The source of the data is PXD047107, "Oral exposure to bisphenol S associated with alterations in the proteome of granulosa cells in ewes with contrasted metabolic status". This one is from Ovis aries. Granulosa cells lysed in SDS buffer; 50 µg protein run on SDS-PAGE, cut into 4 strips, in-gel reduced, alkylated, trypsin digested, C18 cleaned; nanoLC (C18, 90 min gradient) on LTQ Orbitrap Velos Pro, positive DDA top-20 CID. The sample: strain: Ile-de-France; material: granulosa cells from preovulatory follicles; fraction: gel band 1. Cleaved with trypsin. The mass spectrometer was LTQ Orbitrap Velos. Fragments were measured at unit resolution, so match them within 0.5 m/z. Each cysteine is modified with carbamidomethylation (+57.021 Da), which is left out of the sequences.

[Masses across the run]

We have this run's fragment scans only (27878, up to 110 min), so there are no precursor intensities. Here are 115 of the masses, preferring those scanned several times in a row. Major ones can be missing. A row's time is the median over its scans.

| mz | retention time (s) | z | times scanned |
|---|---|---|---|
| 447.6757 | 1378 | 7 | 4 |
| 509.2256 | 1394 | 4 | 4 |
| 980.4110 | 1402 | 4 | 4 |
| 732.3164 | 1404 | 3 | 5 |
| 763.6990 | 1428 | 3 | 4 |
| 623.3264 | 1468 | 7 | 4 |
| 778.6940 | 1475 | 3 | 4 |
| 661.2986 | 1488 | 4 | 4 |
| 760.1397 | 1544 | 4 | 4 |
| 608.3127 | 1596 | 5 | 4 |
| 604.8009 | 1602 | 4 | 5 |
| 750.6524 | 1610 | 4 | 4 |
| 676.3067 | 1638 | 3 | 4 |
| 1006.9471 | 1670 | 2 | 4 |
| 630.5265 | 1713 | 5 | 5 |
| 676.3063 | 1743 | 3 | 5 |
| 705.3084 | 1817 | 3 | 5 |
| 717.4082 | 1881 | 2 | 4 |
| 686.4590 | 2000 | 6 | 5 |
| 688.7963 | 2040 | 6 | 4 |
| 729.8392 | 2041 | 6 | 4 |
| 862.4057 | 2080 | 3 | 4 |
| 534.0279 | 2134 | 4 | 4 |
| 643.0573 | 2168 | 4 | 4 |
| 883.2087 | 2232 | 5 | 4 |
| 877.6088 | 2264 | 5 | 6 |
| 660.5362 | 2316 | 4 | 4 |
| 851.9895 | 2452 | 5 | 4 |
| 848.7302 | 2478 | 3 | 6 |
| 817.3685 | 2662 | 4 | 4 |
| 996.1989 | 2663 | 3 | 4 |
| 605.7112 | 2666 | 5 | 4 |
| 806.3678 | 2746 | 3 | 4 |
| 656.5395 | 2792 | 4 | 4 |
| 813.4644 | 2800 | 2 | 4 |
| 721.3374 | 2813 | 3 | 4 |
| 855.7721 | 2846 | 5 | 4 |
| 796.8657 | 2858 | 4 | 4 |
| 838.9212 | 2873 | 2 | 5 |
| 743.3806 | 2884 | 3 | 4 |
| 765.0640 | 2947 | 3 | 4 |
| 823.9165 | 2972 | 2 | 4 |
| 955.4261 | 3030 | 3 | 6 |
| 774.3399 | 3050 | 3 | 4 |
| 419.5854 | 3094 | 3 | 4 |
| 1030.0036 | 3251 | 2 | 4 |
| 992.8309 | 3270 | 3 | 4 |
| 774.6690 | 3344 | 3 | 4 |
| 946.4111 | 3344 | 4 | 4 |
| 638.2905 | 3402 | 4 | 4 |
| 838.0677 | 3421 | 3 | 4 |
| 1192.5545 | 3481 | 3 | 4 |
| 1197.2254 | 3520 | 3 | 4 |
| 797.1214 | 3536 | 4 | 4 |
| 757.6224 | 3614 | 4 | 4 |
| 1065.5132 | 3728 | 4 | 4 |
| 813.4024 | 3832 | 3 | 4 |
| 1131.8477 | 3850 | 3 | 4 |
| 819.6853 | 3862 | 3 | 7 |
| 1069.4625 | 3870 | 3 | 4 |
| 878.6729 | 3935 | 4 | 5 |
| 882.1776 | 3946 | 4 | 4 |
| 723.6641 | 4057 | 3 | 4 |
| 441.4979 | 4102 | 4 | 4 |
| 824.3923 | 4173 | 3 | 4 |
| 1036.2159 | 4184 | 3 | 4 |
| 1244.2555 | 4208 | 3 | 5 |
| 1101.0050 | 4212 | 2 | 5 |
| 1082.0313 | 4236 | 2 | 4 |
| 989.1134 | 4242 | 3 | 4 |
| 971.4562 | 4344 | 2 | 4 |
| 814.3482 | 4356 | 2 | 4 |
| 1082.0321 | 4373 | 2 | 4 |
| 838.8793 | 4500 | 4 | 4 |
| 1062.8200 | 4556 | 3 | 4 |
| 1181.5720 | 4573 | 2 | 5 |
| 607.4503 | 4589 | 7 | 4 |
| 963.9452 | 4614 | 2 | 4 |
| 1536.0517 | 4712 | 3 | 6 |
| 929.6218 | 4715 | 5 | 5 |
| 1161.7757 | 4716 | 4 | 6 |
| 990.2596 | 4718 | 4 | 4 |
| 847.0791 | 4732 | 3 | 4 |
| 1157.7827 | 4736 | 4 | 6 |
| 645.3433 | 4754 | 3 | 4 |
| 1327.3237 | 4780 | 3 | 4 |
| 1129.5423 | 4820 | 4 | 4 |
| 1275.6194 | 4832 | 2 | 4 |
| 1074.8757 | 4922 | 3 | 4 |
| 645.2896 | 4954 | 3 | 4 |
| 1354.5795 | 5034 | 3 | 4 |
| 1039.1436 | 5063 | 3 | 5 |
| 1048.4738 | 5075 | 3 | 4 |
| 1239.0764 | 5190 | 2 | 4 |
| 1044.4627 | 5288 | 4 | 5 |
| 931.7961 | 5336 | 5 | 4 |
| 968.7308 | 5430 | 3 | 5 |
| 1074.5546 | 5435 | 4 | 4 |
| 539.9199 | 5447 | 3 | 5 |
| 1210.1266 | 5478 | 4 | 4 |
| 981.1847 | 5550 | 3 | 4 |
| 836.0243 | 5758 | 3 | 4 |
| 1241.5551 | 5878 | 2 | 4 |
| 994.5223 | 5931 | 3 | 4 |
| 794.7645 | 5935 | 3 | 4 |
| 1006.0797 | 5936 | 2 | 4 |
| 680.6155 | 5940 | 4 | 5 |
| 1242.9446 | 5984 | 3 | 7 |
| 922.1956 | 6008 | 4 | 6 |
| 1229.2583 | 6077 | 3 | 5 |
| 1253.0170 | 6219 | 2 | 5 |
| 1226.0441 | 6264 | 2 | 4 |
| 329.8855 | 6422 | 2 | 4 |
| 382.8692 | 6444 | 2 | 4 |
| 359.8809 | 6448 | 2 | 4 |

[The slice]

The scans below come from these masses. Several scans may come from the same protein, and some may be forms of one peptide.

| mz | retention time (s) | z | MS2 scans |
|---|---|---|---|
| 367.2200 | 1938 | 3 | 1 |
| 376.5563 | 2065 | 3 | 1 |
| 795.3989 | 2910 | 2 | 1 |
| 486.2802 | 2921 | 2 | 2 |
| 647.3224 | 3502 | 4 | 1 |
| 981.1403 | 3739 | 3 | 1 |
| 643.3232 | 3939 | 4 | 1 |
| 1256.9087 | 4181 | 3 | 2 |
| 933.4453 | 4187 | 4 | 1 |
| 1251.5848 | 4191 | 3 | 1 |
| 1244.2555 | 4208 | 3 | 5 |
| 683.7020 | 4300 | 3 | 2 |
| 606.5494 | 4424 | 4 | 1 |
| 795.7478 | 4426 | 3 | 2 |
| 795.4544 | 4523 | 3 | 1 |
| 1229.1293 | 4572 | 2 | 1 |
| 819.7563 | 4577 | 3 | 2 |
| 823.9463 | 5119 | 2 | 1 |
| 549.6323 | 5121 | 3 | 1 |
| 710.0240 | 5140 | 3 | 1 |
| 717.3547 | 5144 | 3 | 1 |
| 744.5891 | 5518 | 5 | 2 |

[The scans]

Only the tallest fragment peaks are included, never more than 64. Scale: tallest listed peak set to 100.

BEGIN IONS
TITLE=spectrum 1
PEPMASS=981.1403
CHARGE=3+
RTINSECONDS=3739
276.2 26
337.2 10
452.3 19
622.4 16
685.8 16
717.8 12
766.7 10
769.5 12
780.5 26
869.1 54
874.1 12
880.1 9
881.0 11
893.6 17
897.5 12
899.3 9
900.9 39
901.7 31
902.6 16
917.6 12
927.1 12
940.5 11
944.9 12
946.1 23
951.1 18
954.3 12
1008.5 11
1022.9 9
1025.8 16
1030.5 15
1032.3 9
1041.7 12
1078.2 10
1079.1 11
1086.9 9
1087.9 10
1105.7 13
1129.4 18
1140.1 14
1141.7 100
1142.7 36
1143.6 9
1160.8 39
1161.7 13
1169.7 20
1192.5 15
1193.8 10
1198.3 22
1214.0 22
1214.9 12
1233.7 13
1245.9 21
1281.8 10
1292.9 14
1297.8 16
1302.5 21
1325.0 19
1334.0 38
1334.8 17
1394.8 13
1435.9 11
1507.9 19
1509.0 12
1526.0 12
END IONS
Candidate sequences: {"(pyro)-QKPDGIFQEDGPVIHQEM(ox)IGGFKDTR": "almost certain, 99%"}
Protein: Complement C3 (JEQ12_016412, A0A836AC75)
Peaks accounted for: y2 = 276.2, b3 = 337.2, b4 = 452.3, b6 = 622.4, b7 = 769.5, y7 = 780.5, y23+++ = 869.1, y8 = 893.6, b8 = 897.5, y16++ = 900.9, b9-H2O = 1008.5, b10 = 1141.7, b10 iso1 = 1142.7, y20++ = 1160.8, y10 = 1169.7, y22++ = 1245.9, y11 = 1297.8, b24++ = 1334.0, b13 = 1394.8, b14 = 1507.9, b14 iso1 = 1509.0

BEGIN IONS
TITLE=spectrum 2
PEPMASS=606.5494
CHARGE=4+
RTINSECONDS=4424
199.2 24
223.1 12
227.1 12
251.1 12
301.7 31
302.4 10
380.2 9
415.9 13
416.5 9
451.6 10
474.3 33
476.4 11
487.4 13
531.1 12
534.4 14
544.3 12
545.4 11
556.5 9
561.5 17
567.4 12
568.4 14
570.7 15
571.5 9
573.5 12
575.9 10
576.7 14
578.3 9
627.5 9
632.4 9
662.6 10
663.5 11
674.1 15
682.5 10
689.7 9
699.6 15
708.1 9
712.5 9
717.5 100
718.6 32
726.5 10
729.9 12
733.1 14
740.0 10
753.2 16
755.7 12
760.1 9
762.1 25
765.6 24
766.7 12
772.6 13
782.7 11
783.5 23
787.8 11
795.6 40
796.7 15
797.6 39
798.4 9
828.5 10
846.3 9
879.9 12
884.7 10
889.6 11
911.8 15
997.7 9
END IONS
Candidate sequences: {"ILLQGTPVAEM(ox)AEDAIDGERLK, carrying a calcium ion in place of two protons (+37.947 Da) at an undetermined site": "highly likely, 90%"}
Protein: Complement C3 (JEQ12_016412, A0A836AC75)
Peaks accounted for: a2 = 199.2, b2 = 227.1, y5++ = 301.7, y10++ = 573.5, y12++ = 682.5, y6 = 717.5, y6 iso1 = 718.6, b14++ = 762.1, b15++ = 797.6

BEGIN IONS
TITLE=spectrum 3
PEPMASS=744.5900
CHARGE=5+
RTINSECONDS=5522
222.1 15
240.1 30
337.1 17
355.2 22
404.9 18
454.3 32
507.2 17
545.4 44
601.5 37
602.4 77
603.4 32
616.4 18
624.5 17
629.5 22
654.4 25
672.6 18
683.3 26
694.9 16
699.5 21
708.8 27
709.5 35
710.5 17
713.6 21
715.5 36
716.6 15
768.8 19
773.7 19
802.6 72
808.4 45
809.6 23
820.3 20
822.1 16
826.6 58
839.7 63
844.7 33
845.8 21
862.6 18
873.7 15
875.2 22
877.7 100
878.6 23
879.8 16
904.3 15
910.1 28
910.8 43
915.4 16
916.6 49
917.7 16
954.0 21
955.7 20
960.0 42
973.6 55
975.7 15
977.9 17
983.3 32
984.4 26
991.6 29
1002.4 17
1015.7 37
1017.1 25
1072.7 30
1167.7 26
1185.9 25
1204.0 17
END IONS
Candidate sequences: {"EKDVSLTAFVLIALHEAKDICEAQVNSLGPSITK and a sodium ion in place of a proton (+21.982 Da), position not fixed by the fragments": "about even, 40%", "other": "about even, 60%"}
Protein: Complement C3 (JEQ12_016412, A0A836AC75), if the peptide is right
Peaks accounted for: b3-H2O = 355.2, b4-H2O = 454.3, y5 = 545.4, y6 = 602.4, y6 iso1 = 603.4, b6-H2O = 654.4, y7 = 715.5, y7 iso1 = 716.6, y8 = 802.6, y23+++ = 839.7, y9 = 916.6, y9 iso1 = 917.7, b9-H2O or b26+++ = 973.6, y27+++ or b18++ = 983.3, b9 = 991.6, y10 = 1015.7, b10-H2O = 1072.7

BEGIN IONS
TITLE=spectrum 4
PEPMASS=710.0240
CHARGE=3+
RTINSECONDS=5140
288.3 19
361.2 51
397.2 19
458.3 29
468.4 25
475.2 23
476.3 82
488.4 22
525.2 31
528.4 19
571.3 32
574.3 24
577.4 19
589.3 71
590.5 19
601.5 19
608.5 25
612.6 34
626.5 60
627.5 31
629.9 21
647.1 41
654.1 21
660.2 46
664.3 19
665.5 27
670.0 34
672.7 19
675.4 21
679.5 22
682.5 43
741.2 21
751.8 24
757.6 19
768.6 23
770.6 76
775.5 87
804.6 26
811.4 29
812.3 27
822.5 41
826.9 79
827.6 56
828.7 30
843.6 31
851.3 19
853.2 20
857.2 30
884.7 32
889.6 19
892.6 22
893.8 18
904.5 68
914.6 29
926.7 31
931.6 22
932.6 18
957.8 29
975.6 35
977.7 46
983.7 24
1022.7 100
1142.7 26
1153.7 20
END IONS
Candidate sequences: {"ILLQGTPVAEMAEDAIDGER": "almost certain, 99%"}
Protein: Complement C3 (JEQ12_016412, A0A836AC75)
Peaks accounted for: y3 = 361.2, y4-H2O = 458.3, b4 = 468.4, y4 = 476.3, y9++ = 488.4, b11++ = 577.4, y5 = 589.3, b6-H2O = 608.5, b6 = 626.5, b6 iso1 = 627.5, y12++ = 654.1, y14++ = 751.8, b15++ = 770.6, y7 = 775.5, b8-H2O = 804.6, b8 = 822.5, b16++ = 826.9, b17++ = 884.7, y8 = 904.5, y9 = 975.6, b19++ = 977.7, b10 = 1022.7, b11 = 1153.7

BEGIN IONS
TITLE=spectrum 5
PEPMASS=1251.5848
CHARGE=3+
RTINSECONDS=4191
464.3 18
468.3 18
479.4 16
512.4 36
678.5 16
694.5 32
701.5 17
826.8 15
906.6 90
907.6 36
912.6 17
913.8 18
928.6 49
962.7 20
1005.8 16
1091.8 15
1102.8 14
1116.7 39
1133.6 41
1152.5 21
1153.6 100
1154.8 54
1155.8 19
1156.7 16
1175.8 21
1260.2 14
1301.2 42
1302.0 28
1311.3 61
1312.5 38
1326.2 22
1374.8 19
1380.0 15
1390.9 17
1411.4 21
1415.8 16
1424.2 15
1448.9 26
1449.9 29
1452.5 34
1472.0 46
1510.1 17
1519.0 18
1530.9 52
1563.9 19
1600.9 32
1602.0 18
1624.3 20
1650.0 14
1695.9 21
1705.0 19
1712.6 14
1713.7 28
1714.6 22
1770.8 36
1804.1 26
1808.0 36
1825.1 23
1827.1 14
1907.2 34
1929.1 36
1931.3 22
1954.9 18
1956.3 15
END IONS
Candidate sequences: no reliable match

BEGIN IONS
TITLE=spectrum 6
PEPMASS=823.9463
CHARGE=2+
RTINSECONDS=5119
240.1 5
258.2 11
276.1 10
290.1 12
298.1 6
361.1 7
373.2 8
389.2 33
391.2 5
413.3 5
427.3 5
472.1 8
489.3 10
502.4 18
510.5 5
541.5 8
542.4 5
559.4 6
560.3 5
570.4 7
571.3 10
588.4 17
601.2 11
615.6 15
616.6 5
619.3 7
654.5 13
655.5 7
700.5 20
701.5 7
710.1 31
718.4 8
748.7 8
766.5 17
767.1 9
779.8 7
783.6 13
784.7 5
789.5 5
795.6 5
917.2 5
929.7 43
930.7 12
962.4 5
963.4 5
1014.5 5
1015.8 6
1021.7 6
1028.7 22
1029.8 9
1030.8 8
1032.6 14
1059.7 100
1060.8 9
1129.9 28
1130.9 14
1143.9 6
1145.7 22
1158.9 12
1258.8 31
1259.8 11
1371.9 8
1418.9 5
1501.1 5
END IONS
Candidate sequences: {"DLCETVKWLILEK": "almost certain, 99%"}
Protein: Complement C3 (JEQ12_016412, A0A836AC75)
Peaks accounted for: y2-H2O = 258.2, y2 = 276.1, a3 = 361.1, b3 or y3 = 389.2, y4 = 502.4, b5-H2O = 601.2, y5 = 615.6, y5 iso1 = 616.6, b5 = 619.3, b6-H2O = 700.5, b6-H2O iso1 = 701.5, y11++ = 710.1, b6 = 718.4, y12++ = 766.5, y6-H2O = 783.6, y6-H2O iso1 = 784.7, y7 = 929.7, y7 iso1 = 930.7, b8-H2O = 1014.5, y8 = 1028.7, y8 iso1 = 1029.8, b8 = 1032.6, y9 = 1129.9, y9 iso1 = 1130.9, b9 = 1145.7, y10 = 1258.8, y10 iso1 = 1259.8, b11 = 1371.9, y11 = 1418.9

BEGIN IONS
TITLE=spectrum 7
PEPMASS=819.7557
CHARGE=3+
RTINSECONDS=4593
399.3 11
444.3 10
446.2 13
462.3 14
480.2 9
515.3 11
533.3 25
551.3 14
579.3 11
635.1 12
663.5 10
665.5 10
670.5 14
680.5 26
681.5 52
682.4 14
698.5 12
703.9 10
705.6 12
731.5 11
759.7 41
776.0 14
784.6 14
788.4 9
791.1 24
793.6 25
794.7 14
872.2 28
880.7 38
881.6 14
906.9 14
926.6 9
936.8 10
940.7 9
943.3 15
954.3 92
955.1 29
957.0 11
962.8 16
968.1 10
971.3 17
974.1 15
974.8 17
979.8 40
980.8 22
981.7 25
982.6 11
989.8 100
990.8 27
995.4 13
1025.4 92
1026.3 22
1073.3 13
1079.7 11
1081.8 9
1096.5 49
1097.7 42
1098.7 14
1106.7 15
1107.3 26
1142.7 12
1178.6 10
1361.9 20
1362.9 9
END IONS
Candidate sequences: {"SSAYAAFQNRPPSTWLTAYVVK": "almost certain, 99%"}
Protein: Complement C3 (JEQ12_016412, A0A836AC75)
Peaks accounted for: b5-H2O = 462.3, b5 = 480.2, b6-H2O = 533.3, b6 = 551.3, y6-NH3 = 663.5, y6 = 680.5, y12++ = 681.5, b7 = 698.5, y13++ = 759.7, y7 = 793.6, y7 iso1 = 794.7, y15++ = 880.7, y16++ = 954.3, y8 = 979.8, y8 iso1 = 980.8, y17++ = 989.8, y18++ = 1025.4, b10 = 1096.5, b10 iso1 = 1097.7, y19++ or b20++ = 1106.7, y12 = 1361.9, y12 iso1 = 1362.9

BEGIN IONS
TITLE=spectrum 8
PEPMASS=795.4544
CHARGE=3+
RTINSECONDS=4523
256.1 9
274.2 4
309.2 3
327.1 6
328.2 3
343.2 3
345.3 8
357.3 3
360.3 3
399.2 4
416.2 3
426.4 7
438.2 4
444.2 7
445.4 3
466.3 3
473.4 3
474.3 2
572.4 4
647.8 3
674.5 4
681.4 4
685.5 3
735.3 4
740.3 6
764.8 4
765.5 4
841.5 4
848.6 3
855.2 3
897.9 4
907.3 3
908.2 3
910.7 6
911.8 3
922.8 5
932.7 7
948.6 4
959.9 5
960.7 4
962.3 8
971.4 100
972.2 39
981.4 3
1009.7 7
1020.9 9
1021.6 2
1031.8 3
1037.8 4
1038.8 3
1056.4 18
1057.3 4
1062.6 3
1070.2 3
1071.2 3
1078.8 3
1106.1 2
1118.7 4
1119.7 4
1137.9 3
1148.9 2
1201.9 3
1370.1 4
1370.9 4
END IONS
Candidate sequences: {"SSVAVPYVIVPLKVGLHEVEVK and a sodium ion in place of a proton (+21.982 Da), position not fixed by the fragments": "highly likely, 90%"}
Protein: Complement C3 (JEQ12_016412, A0A836AC75)
Peaks accounted for: b3-H2O = 256.1, b3 = 274.2, b4 = 345.3, y3-H2O = 357.3, b5-H2O = 426.4, b5 = 444.2, b5 iso1 = 445.4, y12++ = 685.5, y16++ = 922.8, y8 = 932.7, y17-H2O++ = 962.3, y17++ = 971.4, y18++ = 1020.9, y9 = 1031.8, y19++ = 1056.4, b20++ = 1070.2, y12 = 1370.1, y12 iso1 = 1370.9

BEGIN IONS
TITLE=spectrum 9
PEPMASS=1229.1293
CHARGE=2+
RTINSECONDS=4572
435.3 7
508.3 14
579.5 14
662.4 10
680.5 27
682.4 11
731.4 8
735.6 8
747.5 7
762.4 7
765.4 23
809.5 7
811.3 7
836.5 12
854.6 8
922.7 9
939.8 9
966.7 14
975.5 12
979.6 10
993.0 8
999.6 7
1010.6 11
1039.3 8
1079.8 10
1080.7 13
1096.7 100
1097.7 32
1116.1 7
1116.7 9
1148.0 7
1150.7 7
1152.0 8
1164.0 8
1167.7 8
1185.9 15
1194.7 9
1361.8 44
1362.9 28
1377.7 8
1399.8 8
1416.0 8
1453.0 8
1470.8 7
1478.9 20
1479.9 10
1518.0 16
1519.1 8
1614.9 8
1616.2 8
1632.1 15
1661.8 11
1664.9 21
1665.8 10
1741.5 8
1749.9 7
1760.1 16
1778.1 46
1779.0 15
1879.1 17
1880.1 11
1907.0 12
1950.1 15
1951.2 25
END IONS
Same neutral mass as scan 7, at another charge and at about the same time. The peaks in common include scan 7's b10, y6, y8 and y12.
Candidate sequences: {"SSAYAAFQNRPPSTWLTAYVVK": "almost certain, 99%"}
Protein: Complement C3 (JEQ12_016412, A0A836AC75)
Peaks accounted for: y4 = 508.3, y5 = 579.5, y6 = 680.5, b8-NH3 = 809.5, y8 = 979.6, y9 = 1080.7, b10 = 1096.7, b10 iso1 = 1097.7, y10-NH3 = 1150.7, y10 = 1167.7, y21++ = 1185.9, y12 = 1361.8, y12 iso1 = 1362.9, b13 = 1377.7, b14 = 1478.9, b14 iso1 = 1479.9, y13 = 1518.0, y13 iso1 = 1519.1, y14-NH3 = 1614.9, y14 = 1632.1, b15 = 1664.9, b15 iso1 = 1665.8, a16 = 1749.9, y15 = 1760.1, b16 = 1778.1, b16 iso1 = 1779.0, b17 = 1879.1, b17 iso1 = 1880.1, y16 = 1907.0, b18 = 1950.1

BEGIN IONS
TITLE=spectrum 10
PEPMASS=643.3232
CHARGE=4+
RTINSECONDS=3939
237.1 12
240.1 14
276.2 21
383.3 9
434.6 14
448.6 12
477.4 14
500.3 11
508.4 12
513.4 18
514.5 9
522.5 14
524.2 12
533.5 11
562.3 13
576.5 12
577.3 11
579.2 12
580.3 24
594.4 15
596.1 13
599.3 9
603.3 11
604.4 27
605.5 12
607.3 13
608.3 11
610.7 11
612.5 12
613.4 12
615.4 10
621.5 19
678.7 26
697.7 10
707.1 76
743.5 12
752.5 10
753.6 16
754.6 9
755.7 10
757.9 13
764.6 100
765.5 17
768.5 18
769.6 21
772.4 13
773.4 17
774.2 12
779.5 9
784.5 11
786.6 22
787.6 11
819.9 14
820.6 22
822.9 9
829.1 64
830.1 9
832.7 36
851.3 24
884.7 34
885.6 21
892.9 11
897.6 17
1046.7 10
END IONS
Candidate sequences: {"QKPDGIFQEDGPVIHQEMIGGFK": "highly likely, 90%"}
Protein: Complement C3 (JEQ12_016412, A0A836AC75)
Peaks accounted for: b2-NH3 = 240.1, y2-H2O = 276.2, b9++ = 522.5, y13++ = 707.1, y14++ = 764.6, b7-H2O = 768.5, b7 = 786.6, b7 iso1 = 787.6, y15++ = 829.1, y16++ = 892.9, y9 = 1046.7

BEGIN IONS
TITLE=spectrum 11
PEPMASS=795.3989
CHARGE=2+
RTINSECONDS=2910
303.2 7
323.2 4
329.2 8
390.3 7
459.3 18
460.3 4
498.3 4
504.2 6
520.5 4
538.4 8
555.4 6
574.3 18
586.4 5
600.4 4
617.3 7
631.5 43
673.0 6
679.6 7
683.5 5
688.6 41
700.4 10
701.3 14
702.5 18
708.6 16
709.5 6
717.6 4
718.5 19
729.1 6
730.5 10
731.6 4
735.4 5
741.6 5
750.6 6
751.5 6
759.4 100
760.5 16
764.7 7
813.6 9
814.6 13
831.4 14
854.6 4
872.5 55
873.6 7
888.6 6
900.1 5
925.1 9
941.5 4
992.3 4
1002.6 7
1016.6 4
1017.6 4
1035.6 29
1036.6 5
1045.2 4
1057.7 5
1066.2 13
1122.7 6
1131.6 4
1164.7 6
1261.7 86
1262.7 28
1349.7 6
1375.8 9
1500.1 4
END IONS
Candidate sequences: {"TLNPEYLGQDGVQR": "almost certain, 99%"}
Protein: Complement C3 (JEQ12_016412, A0A836AC75)
Peaks accounted for: y2 = 303.2, b3 = 329.2, y4 = 459.3, y4 iso1 = 460.3, b5-NH3 = 538.4, b5 = 555.4, y5 = 574.3, y11++ = 631.5, y12++ = 688.6, b6-H2O = 700.4, b6-NH3 = 701.3, y6 = 702.5, b6 = 718.5, y7-H2O = 741.6, y7 = 759.4, y7 iso1 = 760.5, b7-H2O = 813.6, b7-NH3 = 814.6, b7 = 831.4, y8-H2O = 854.6, y8 = 872.5, y8 iso1 = 873.6, b8 = 888.6, b9 = 1016.6, y9-H2O = 1017.6, y9 = 1035.6, y9 iso1 = 1036.6, b10 = 1131.6, y10 = 1164.7, y11 = 1261.7, y11 iso1 = 1262.7, y12 = 1375.8

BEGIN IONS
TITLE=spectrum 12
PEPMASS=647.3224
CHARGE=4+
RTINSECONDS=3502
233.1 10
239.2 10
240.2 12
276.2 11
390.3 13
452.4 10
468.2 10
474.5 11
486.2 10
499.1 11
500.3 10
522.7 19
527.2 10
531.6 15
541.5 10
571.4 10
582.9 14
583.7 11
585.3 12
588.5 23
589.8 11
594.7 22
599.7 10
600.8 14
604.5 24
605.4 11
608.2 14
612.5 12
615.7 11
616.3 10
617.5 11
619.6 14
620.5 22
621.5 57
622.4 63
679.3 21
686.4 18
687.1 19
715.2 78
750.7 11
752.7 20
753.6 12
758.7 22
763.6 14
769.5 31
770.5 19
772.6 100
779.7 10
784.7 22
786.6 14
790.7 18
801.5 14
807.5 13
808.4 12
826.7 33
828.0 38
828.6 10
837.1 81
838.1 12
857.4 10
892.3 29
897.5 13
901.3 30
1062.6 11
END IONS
Against scan 10, this peptide measures about 16.00 Da heavier. Shared peaks include scan 10's b7. Moved by the same mass, divided by the ion's charge: that scan's y9 to 1062.6, y13++ to 715.2, y14++ to 772.6, y15++ to 837.1, y16++ to 901.3.
Candidate sequences: {"QKPDGIFQEDGPVIHQEM(ox)IGGFK": "highly likely, 90%"}
Protein: Complement C3 (JEQ12_016412, A0A836AC75)
Peaks accounted for: b2-H2O = 239.2, b2-NH3 = 240.2, y2-H2O = 276.2, y10++ = 588.5, b11++ = 608.2, b6-H2O = 621.5, b6-NH3 = 622.4, y12++ = 686.4, y13++ = 715.2, y14++ = 772.6, b7 = 786.6, y15-H2O++ = 828.0, y15++ = 837.1, b8-NH3 = 897.5, y16++ = 901.3, y9 = 1062.6

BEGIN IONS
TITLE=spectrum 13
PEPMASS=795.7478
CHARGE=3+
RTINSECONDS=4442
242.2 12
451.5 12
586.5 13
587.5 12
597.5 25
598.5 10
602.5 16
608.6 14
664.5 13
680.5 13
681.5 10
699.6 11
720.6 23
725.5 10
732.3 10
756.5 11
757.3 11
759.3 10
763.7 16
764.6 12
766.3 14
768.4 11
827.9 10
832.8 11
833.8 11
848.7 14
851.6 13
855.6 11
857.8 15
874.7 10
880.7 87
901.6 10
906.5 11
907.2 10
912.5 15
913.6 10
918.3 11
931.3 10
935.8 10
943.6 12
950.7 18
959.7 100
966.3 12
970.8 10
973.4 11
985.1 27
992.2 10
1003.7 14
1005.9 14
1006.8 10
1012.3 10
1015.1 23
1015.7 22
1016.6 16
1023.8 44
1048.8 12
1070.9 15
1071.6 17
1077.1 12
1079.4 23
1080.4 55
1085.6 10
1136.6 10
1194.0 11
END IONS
Candidate sequences: {"ILLQGTPVAEM(ox)AEDAIDGERLK": "highly likely, 90%"}
Protein: Complement C3 (JEQ12_016412, A0A836AC75)
Peaks accounted for: y2-H2O = 242.2, y5 = 602.5, y20+++ = 720.6, y16++ = 880.7, y8 = 901.6, y17++ = 931.3, y18++ = 959.7, y19++ = 1023.8, y20++ = 1080.4, y21++ = 1136.6

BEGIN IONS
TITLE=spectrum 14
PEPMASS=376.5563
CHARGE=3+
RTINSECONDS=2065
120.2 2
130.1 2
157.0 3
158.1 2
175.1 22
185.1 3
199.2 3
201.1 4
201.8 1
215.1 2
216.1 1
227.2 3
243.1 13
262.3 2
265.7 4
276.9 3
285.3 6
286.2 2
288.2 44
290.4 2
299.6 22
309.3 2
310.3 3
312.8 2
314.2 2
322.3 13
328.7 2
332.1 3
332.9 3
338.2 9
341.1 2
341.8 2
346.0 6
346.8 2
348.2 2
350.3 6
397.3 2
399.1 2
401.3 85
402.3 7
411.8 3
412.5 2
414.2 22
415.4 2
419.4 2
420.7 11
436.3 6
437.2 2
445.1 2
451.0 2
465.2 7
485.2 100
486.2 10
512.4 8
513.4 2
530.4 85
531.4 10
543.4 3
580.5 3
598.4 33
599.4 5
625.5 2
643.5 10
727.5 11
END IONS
Candidate sequences: {"RQEALELIR": "almost certain, 99%"}
Protein: Complement C3 (JEQ12_016412, A0A836AC75)
Peaks accounted for: y1 = 175.1, b4++ = 243.1, y4++ = 265.7, b2 = 285.3, y2 = 288.2, b5++ = 299.6, y5++ = 322.3, y3 = 401.3, y3 iso1 = 402.3, b3 = 414.2, b7++ = 420.7, b4 = 485.2, b4 iso1 = 486.2, y4-H2O = 512.4, y4-H2O iso1 = 513.4, y4 = 530.4, y4 iso1 = 531.4, b5 = 598.4, b5 iso1 = 599.4, y5 = 643.5, b6 = 727.5

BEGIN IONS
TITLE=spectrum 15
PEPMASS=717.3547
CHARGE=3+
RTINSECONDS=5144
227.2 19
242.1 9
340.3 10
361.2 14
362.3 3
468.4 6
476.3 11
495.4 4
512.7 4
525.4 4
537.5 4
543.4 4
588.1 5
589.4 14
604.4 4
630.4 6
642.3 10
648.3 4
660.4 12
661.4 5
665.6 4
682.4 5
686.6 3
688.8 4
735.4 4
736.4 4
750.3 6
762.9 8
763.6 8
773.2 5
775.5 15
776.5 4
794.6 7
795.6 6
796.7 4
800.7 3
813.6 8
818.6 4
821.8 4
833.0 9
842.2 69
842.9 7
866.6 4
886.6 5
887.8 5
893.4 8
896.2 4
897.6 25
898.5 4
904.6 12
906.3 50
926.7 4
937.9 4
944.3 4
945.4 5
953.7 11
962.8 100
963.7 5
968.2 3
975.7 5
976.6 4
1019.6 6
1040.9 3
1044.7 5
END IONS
Against scan 4, this peptide measures about 21.99 Da heavier. Shared peaks include that scan's b4, y3, y4, y5, y7 and y8. Shifted by that mass, divided by the ion's charge: that scan's b10 to 1044.7, y14++ to 762.9.
Candidate sequences: {"ILLQGTPVAEMAEDAIDGER plus a sodium ion in place of a proton (+21.982 Da), site not determined": "highly likely, 90%"}
Protein: Complement C3 (JEQ12_016412, A0A836AC75)
Peaks accounted for: b2 = 227.2, b3 = 340.3, y3 = 361.2, y3 iso1 = 362.3, b4 = 468.4, y4 = 476.3, b5 = 525.4, y5 = 589.4, y6-H2O = 642.3, y6 = 660.4, y6 iso1 = 661.4, y14++ = 762.9, y7 = 775.5, y7 iso1 = 776.5, y16-H2O++ = 833.0, y16++ = 842.2, y8 = 904.6, y17++ = 906.3, y18-H2O++ = 953.7, y18++ = 962.8, b10 = 1044.7

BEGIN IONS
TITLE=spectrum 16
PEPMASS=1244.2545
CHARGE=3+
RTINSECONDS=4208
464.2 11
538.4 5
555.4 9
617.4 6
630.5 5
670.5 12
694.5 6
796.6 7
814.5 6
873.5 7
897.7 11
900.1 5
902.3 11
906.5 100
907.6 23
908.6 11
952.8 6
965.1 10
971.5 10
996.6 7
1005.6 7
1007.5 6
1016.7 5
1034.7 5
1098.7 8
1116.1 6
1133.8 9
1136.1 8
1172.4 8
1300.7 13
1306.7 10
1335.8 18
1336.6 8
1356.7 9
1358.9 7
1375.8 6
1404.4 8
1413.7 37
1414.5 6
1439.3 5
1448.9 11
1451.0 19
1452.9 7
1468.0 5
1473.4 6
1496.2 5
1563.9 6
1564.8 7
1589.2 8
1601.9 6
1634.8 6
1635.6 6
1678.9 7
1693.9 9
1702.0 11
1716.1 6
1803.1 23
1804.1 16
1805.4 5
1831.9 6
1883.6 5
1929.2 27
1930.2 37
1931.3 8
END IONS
Compared with scan 11, the neutral mass is about 2140.96 Da heavier. The peaks in common include that scan's b5 and b9. Moved by the same mass, divided by the ion's charge: that scan's y11++ to 1702.0 (y31++ here).
Candidate sequences: {"TLNPEYLGQDGVQREEVPAADLSDQVPDTESETK": "highly likely, 90%"}
Protein: Complement C3 (JEQ12_016412, A0A836AC75)
Peaks accounted for: y4 = 464.2, b5-NH3 = 538.4, b5 = 555.4, y6 = 694.5, b7-NH3 = 814.5, y17++ = 902.3, y8 = 906.5, y8 iso1 = 907.6, b17++ = 965.1, y9 = 1005.6, b9 = 1016.7, y10 = 1133.8, y24++ = 1300.7, y12 = 1335.8, y12 iso1 = 1336.6, b26-H2O++ = 1404.4, y13 = 1448.9, y27++ = 1451.0, b27-H2O++ = 1452.9, y14 = 1563.9, y14 iso1 = 1564.8, y29++ = 1589.2, y15 = 1634.8, y31++ = 1702.0, y17 = 1803.1, y17 iso1 = 1804.1, b17 = 1929.2, b17 iso1 = 1930.2

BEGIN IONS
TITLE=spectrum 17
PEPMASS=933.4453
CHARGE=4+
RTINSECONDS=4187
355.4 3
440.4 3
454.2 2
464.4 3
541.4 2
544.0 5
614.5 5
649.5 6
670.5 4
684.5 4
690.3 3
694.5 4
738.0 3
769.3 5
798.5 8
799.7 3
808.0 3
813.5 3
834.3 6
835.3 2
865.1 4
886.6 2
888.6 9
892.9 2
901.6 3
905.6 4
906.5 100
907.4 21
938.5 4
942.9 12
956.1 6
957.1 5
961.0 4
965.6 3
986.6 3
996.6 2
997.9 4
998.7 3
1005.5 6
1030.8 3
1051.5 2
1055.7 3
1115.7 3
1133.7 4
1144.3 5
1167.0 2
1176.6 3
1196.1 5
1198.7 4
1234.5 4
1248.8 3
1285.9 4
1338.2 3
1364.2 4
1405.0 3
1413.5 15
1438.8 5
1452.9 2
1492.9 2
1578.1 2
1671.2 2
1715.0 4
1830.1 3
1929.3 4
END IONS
The same neutral mass as scan 16, in a different charge state and at about the same time. Recurring here: that scan's y4, y6, y8 and y10.
Candidate sequences: {"TLNPEYLGQDGVQREEVPAADLSDQVPDTESETK": "highly likely, 90%"}
Protein: Complement C3 (JEQ12_016412, A0A836AC75)
Peaks accounted for: y4 = 464.4, y6 = 694.5, b7-H2O = 813.5, b8 = 888.6, y8 = 906.5, y8 iso1 = 907.4, y10-H2O = 1115.7, y10 = 1133.7, b22++ = 1198.7, y11 = 1248.8, b26++ = 1413.5, b16 = 1830.1

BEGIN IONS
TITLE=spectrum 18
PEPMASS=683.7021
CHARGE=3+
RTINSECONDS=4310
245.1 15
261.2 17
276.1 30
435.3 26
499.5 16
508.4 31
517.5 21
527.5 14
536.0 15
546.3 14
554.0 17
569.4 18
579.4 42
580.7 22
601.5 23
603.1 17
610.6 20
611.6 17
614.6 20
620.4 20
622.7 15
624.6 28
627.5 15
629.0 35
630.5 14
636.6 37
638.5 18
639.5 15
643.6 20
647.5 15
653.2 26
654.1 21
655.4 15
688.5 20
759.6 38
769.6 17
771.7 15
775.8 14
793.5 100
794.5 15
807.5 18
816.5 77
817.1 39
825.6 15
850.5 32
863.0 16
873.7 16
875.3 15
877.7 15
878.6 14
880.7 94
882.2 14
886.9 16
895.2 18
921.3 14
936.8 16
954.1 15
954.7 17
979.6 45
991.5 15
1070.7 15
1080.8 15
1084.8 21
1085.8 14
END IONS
Relative to scan 9, the neutral mass is about 408.16 Da lighter. The peaks in common include that scan's y4, y5, y8 and y9. Shifted by that mass: scan 9's b10 to 688.5 (b6 here), b14 to 1070.7 (b10 here).
Candidate sequences: {"AAFQNRPPSTWLTAYVVK": "almost certain, 99%"}
Protein: Complement C3 (JEQ12_016412, A0A836AC75)
Peaks accounted for: y4 = 508.4, b10++ = 536.0, y5 = 579.4, b11++ = 629.0, y16+++ = 636.6, b6 = 688.5, y13++ = 759.6, b14++ = 771.7, y7 = 793.5, y7 iso1 = 794.5, y14++ = 816.5, y15++ = 880.7, y16++ = 954.1, y8 = 979.6, b10 = 1070.7, y9 = 1080.8

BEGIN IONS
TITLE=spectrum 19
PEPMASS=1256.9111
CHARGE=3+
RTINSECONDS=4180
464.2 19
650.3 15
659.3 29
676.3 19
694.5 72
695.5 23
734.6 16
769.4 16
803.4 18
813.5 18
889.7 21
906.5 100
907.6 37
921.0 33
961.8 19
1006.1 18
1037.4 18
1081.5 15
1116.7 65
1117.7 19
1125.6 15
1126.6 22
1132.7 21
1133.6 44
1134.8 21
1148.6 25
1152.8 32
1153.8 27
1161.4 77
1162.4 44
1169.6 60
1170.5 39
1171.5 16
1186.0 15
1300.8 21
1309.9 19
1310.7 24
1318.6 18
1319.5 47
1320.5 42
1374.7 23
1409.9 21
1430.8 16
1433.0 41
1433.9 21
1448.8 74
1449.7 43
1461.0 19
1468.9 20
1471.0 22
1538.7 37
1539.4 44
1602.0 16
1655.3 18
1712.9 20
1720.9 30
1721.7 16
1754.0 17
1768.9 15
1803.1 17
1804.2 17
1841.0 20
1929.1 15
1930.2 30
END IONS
Candidate sequences: {"TLNPEYLGQDGVQREEVPAADLSDQVPDTESETK, carrying a potassium ion in place of a proton (+37.956 Da) at an undetermined site": "about even, 40%", "other": "about even, 60%"}
Protein: Complement C3 (JEQ12_016412, A0A836AC75), if the peptide is right
Peaks accounted for: y4 = 464.2, y6-H2O = 676.3, y6 = 694.5, y6 iso1 = 695.5, a7 = 803.4, b7-H2O = 813.5, y8 = 906.5, y8 iso1 = 907.6, y17++ = 921.0, y10 = 1133.6, y10 iso1 = 1134.8, b21++ = 1161.4, b24-H2O++ = 1309.9, b24++ or y12-NH3 = 1318.6, y24++ = 1319.5, y13-H2O = 1430.8, y13 = 1448.8, y13 iso1 = 1449.7, y27-H2O++ = 1461.0, b28++ = 1538.7, y14 = 1602.0, y31++ = 1720.9, y32-H2O++ = 1768.9, b33-H2O++ = 1803.1, y17 = 1841.0, b17 = 1929.1

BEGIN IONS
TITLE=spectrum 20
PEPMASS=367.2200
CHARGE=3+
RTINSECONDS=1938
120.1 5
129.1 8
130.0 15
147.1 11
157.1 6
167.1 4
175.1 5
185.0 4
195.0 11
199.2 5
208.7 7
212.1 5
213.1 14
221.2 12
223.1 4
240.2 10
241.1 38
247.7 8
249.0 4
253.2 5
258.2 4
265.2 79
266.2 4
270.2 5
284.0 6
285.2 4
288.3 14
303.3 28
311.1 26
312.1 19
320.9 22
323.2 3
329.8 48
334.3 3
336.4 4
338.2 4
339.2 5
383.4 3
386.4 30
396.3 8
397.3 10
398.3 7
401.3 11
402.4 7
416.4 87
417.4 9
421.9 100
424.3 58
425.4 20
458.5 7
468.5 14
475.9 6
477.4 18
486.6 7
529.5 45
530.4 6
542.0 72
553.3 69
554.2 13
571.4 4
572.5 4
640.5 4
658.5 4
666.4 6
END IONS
Candidate sequences: {"QEALELIRK": "almost certain, 99%"}
Protein: Complement C3 (JEQ12_016412, A0A836AC75)
Peaks accounted for: y1-H2O = 129.1, y1 = 147.1, b2-H2O = 240.2, b2 = 258.2, y4++ = 265.2, y2 = 303.3, b3-H2O = 311.1, y5-H2O++ = 320.9, y5++ = 329.8, y6++ = 386.4, y3 = 416.4, y3 iso1 = 417.4, y7++ = 421.9, b8-H2O++ = 468.5, b8++ or y8-H2O++ = 477.4, y4 = 529.5, y4 iso1 = 530.4, b5 = 571.4, y5 = 658.5

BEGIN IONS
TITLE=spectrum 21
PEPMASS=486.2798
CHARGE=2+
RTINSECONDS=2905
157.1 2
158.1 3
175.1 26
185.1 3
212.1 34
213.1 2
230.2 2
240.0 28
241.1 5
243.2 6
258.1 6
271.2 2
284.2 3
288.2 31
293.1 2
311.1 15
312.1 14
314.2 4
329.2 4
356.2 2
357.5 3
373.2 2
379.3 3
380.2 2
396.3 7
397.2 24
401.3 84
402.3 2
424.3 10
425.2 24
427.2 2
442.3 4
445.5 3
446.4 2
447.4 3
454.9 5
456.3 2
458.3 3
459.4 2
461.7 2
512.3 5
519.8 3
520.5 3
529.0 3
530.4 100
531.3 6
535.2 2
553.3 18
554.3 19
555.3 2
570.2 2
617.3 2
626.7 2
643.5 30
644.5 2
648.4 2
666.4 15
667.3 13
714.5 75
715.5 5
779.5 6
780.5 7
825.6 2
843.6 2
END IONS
Against scan 20, this peptide measures about 128.09 Da lighter. Recurring here: scan 20's b2. Moved by the same mass: scan 20's y2 to 175.1 (y1 here), y3 to 288.2 (y2 here), y4 to 401.3 (y3 here), y5 to 530.4 (y4 here).
Candidate sequences: {"QEALELIR": "almost certain, 99%"}
Protein: Complement C3 (JEQ12_016412, A0A836AC75)
Peaks accounted for: y1-H2O = 157.1, y1-NH3 = 158.1, y1 = 175.1, a2 = 230.2, b2-H2O = 240.0, b2 = 258.1, y2-NH3 = 271.2, y2 = 288.2, b3-H2O = 311.1, b3 = 329.2, y3 = 401.3, y3 iso1 = 402.3, b4-H2O = 424.3, b4-NH3 = 425.2, b4 = 442.3, y4-H2O = 512.3, y4 = 530.4, y4 iso1 = 531.3, b5-H2O = 553.3, b5-NH3 = 554.3, b5-NH3 iso1 = 555.3, y5 = 643.5, y5 iso1 = 644.5, b6-H2O = 666.4, y6 = 714.5, y6 iso1 = 715.5, b7-H2O = 779.5, b7-NH3 = 780.5

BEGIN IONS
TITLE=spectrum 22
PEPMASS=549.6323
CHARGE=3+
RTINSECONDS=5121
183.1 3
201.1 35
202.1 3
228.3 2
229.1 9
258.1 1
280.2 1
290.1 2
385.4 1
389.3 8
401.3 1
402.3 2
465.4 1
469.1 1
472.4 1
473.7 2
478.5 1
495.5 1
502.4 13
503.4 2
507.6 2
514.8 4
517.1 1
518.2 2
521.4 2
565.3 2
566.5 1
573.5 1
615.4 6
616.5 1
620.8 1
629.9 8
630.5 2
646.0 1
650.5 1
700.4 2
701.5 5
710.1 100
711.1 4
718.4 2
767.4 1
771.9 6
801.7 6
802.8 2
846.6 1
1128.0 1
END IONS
The same neutral mass as scan 6, at another charge and at about the same time. Shared peaks include that scan's y4, y5 and y11++.
Candidate sequences: {"DLCETVKWLILEK": "almost certain, 99%"}
Protein: Complement C3 (JEQ12_016412, A0A836AC75)
Peaks accounted for: a2 = 201.1, b2 = 229.1, y11+++ = 473.7, y4 = 502.4, y4 iso1 = 503.4, y8++ = 514.8, y5 = 615.4, y5 iso1 = 616.5, b10++ or y10++ = 629.9, b6-H2O = 700.4, y11++ = 710.1, y6 = 801.7, y6 iso1 = 802.8

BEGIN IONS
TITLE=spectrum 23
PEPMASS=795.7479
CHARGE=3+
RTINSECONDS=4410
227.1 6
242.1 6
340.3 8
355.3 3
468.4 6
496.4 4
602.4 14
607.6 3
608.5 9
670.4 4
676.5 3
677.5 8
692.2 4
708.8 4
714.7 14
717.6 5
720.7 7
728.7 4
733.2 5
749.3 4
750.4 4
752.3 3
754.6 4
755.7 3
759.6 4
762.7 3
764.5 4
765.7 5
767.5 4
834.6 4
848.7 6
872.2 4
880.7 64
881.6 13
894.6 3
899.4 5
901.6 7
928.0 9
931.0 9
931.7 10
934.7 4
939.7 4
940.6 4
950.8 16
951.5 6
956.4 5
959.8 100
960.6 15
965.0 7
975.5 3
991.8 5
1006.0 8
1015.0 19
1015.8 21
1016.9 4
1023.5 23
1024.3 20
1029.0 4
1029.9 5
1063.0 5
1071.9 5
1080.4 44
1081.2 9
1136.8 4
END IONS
The same precursor as scan 13. Shared peaks include that scan's y5, y8, y16++, y17++, y18++, y19++, y20++ and y21++.
Candidate sequences: {"ILLQGTPVAEM(ox)AEDAIDGERLK": "almost certain, 99%"}
Protein: Complement C3 (JEQ12_016412, A0A836AC75)
Peaks accounted for: b2 = 227.1, b3 = 340.3, b4 = 468.4, y5 = 602.4, b6-H2O = 608.5, y6 = 717.6, y16++ = 880.7, y8 = 901.6, y17++ = 931.0, y18-H2O++ = 950.8, y18++ = 959.8, y19-H2O++ or y19-NH3++ = 1015.0, y19++ = 1023.5, y20++ = 1080.4, y21++ = 1136.8

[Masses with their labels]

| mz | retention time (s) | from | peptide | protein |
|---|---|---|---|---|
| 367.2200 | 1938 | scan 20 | QEALELIRK | Complement C3 (A0A836AC75) |
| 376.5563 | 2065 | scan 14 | RQEALELIR | Complement C3 (A0A836AC75) |
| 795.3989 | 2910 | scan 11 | TLNPEYLGQDGVQR | Complement C3 (A0A836AC75) |
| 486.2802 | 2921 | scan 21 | QEALELIR | Complement C3 (A0A836AC75) |
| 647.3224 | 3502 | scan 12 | QKPDGIFQEDGPVIHQEM(ox)IGGFK | Complement C3 (A0A836AC75) |
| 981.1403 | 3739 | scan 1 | (pyro)-QKPDGIFQEDGPVIHQEM(ox)IGGFKDTR | Complement C3 (A0A836AC75) |
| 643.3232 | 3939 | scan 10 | QKPDGIFQEDGPVIHQEMIGGFK | Complement C3 (A0A836AC75) |
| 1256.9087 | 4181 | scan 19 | TLNPEYLGQDGVQREEVPAADLSDQVPDTESETK and a potassium ion in place of a proton (+37.956 Da), position not fixed by the fragments (only a guess) | Complement C3 (A0A836AC75), if the peptide is right |
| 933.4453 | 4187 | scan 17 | TLNPEYLGQDGVQREEVPAADLSDQVPDTESETK | Complement C3 (A0A836AC75) |
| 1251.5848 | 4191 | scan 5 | unknown | - |
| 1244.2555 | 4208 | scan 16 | TLNPEYLGQDGVQREEVPAADLSDQVPDTESETK | Complement C3 (A0A836AC75) |
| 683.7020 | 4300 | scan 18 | AAFQNRPPSTWLTAYVVK | Complement C3 (A0A836AC75) |
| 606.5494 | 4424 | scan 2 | ILLQGTPVAEM(ox)AEDAIDGERLK + a calcium ion in place of two protons (+37.947 Da) (site open) | Complement C3 (A0A836AC75) |
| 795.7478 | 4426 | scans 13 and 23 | ILLQGTPVAEM(ox)AEDAIDGERLK | Complement C3 (A0A836AC75) |
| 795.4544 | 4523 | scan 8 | SSVAVPYVIVPLKVGLHEVEVK + a sodium ion in place of a proton (+21.982 Da) (site open) | Complement C3 (A0A836AC75) |
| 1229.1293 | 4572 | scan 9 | SSAYAAFQNRPPSTWLTAYVVK | Complement C3 (A0A836AC75) |
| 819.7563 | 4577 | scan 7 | SSAYAAFQNRPPSTWLTAYVVK | Complement C3 (A0A836AC75) |
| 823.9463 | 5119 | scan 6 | DLCETVKWLILEK | Complement C3 (A0A836AC75) |
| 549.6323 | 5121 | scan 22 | DLCETVKWLILEK | Complement C3 (A0A836AC75) |
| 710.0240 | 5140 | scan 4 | ILLQGTPVAEMAEDAIDGER | Complement C3 (A0A836AC75) |
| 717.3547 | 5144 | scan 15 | ILLQGTPVAEMAEDAIDGER + a sodium ion in place of a proton (+21.982 Da) (site open) | Complement C3 (A0A836AC75) |
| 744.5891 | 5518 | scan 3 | EKDVSLTAFVLIALHEAKDICEAQVNSLGPSITK plus a sodium ion in place of a proton (+21.982 Da), site not determined (only a guess) | Complement C3 (A0A836AC75), if the peptide is right |

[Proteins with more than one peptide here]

- Scans 1, 2, 4, 6, 7, 8, 9, 10, 11, 12, 13, 14, 15, 16, 17, 18, 20, 21, 22 and 23: 13 peptides of Complement C3 (JEQ12_016412, A0A836AC75). These scans cover residues 866-887, 920-975, 1016-1025, 1037-1058 and 1073-1111 of its 1769 residues. Scans 3 and 19 may belong here too.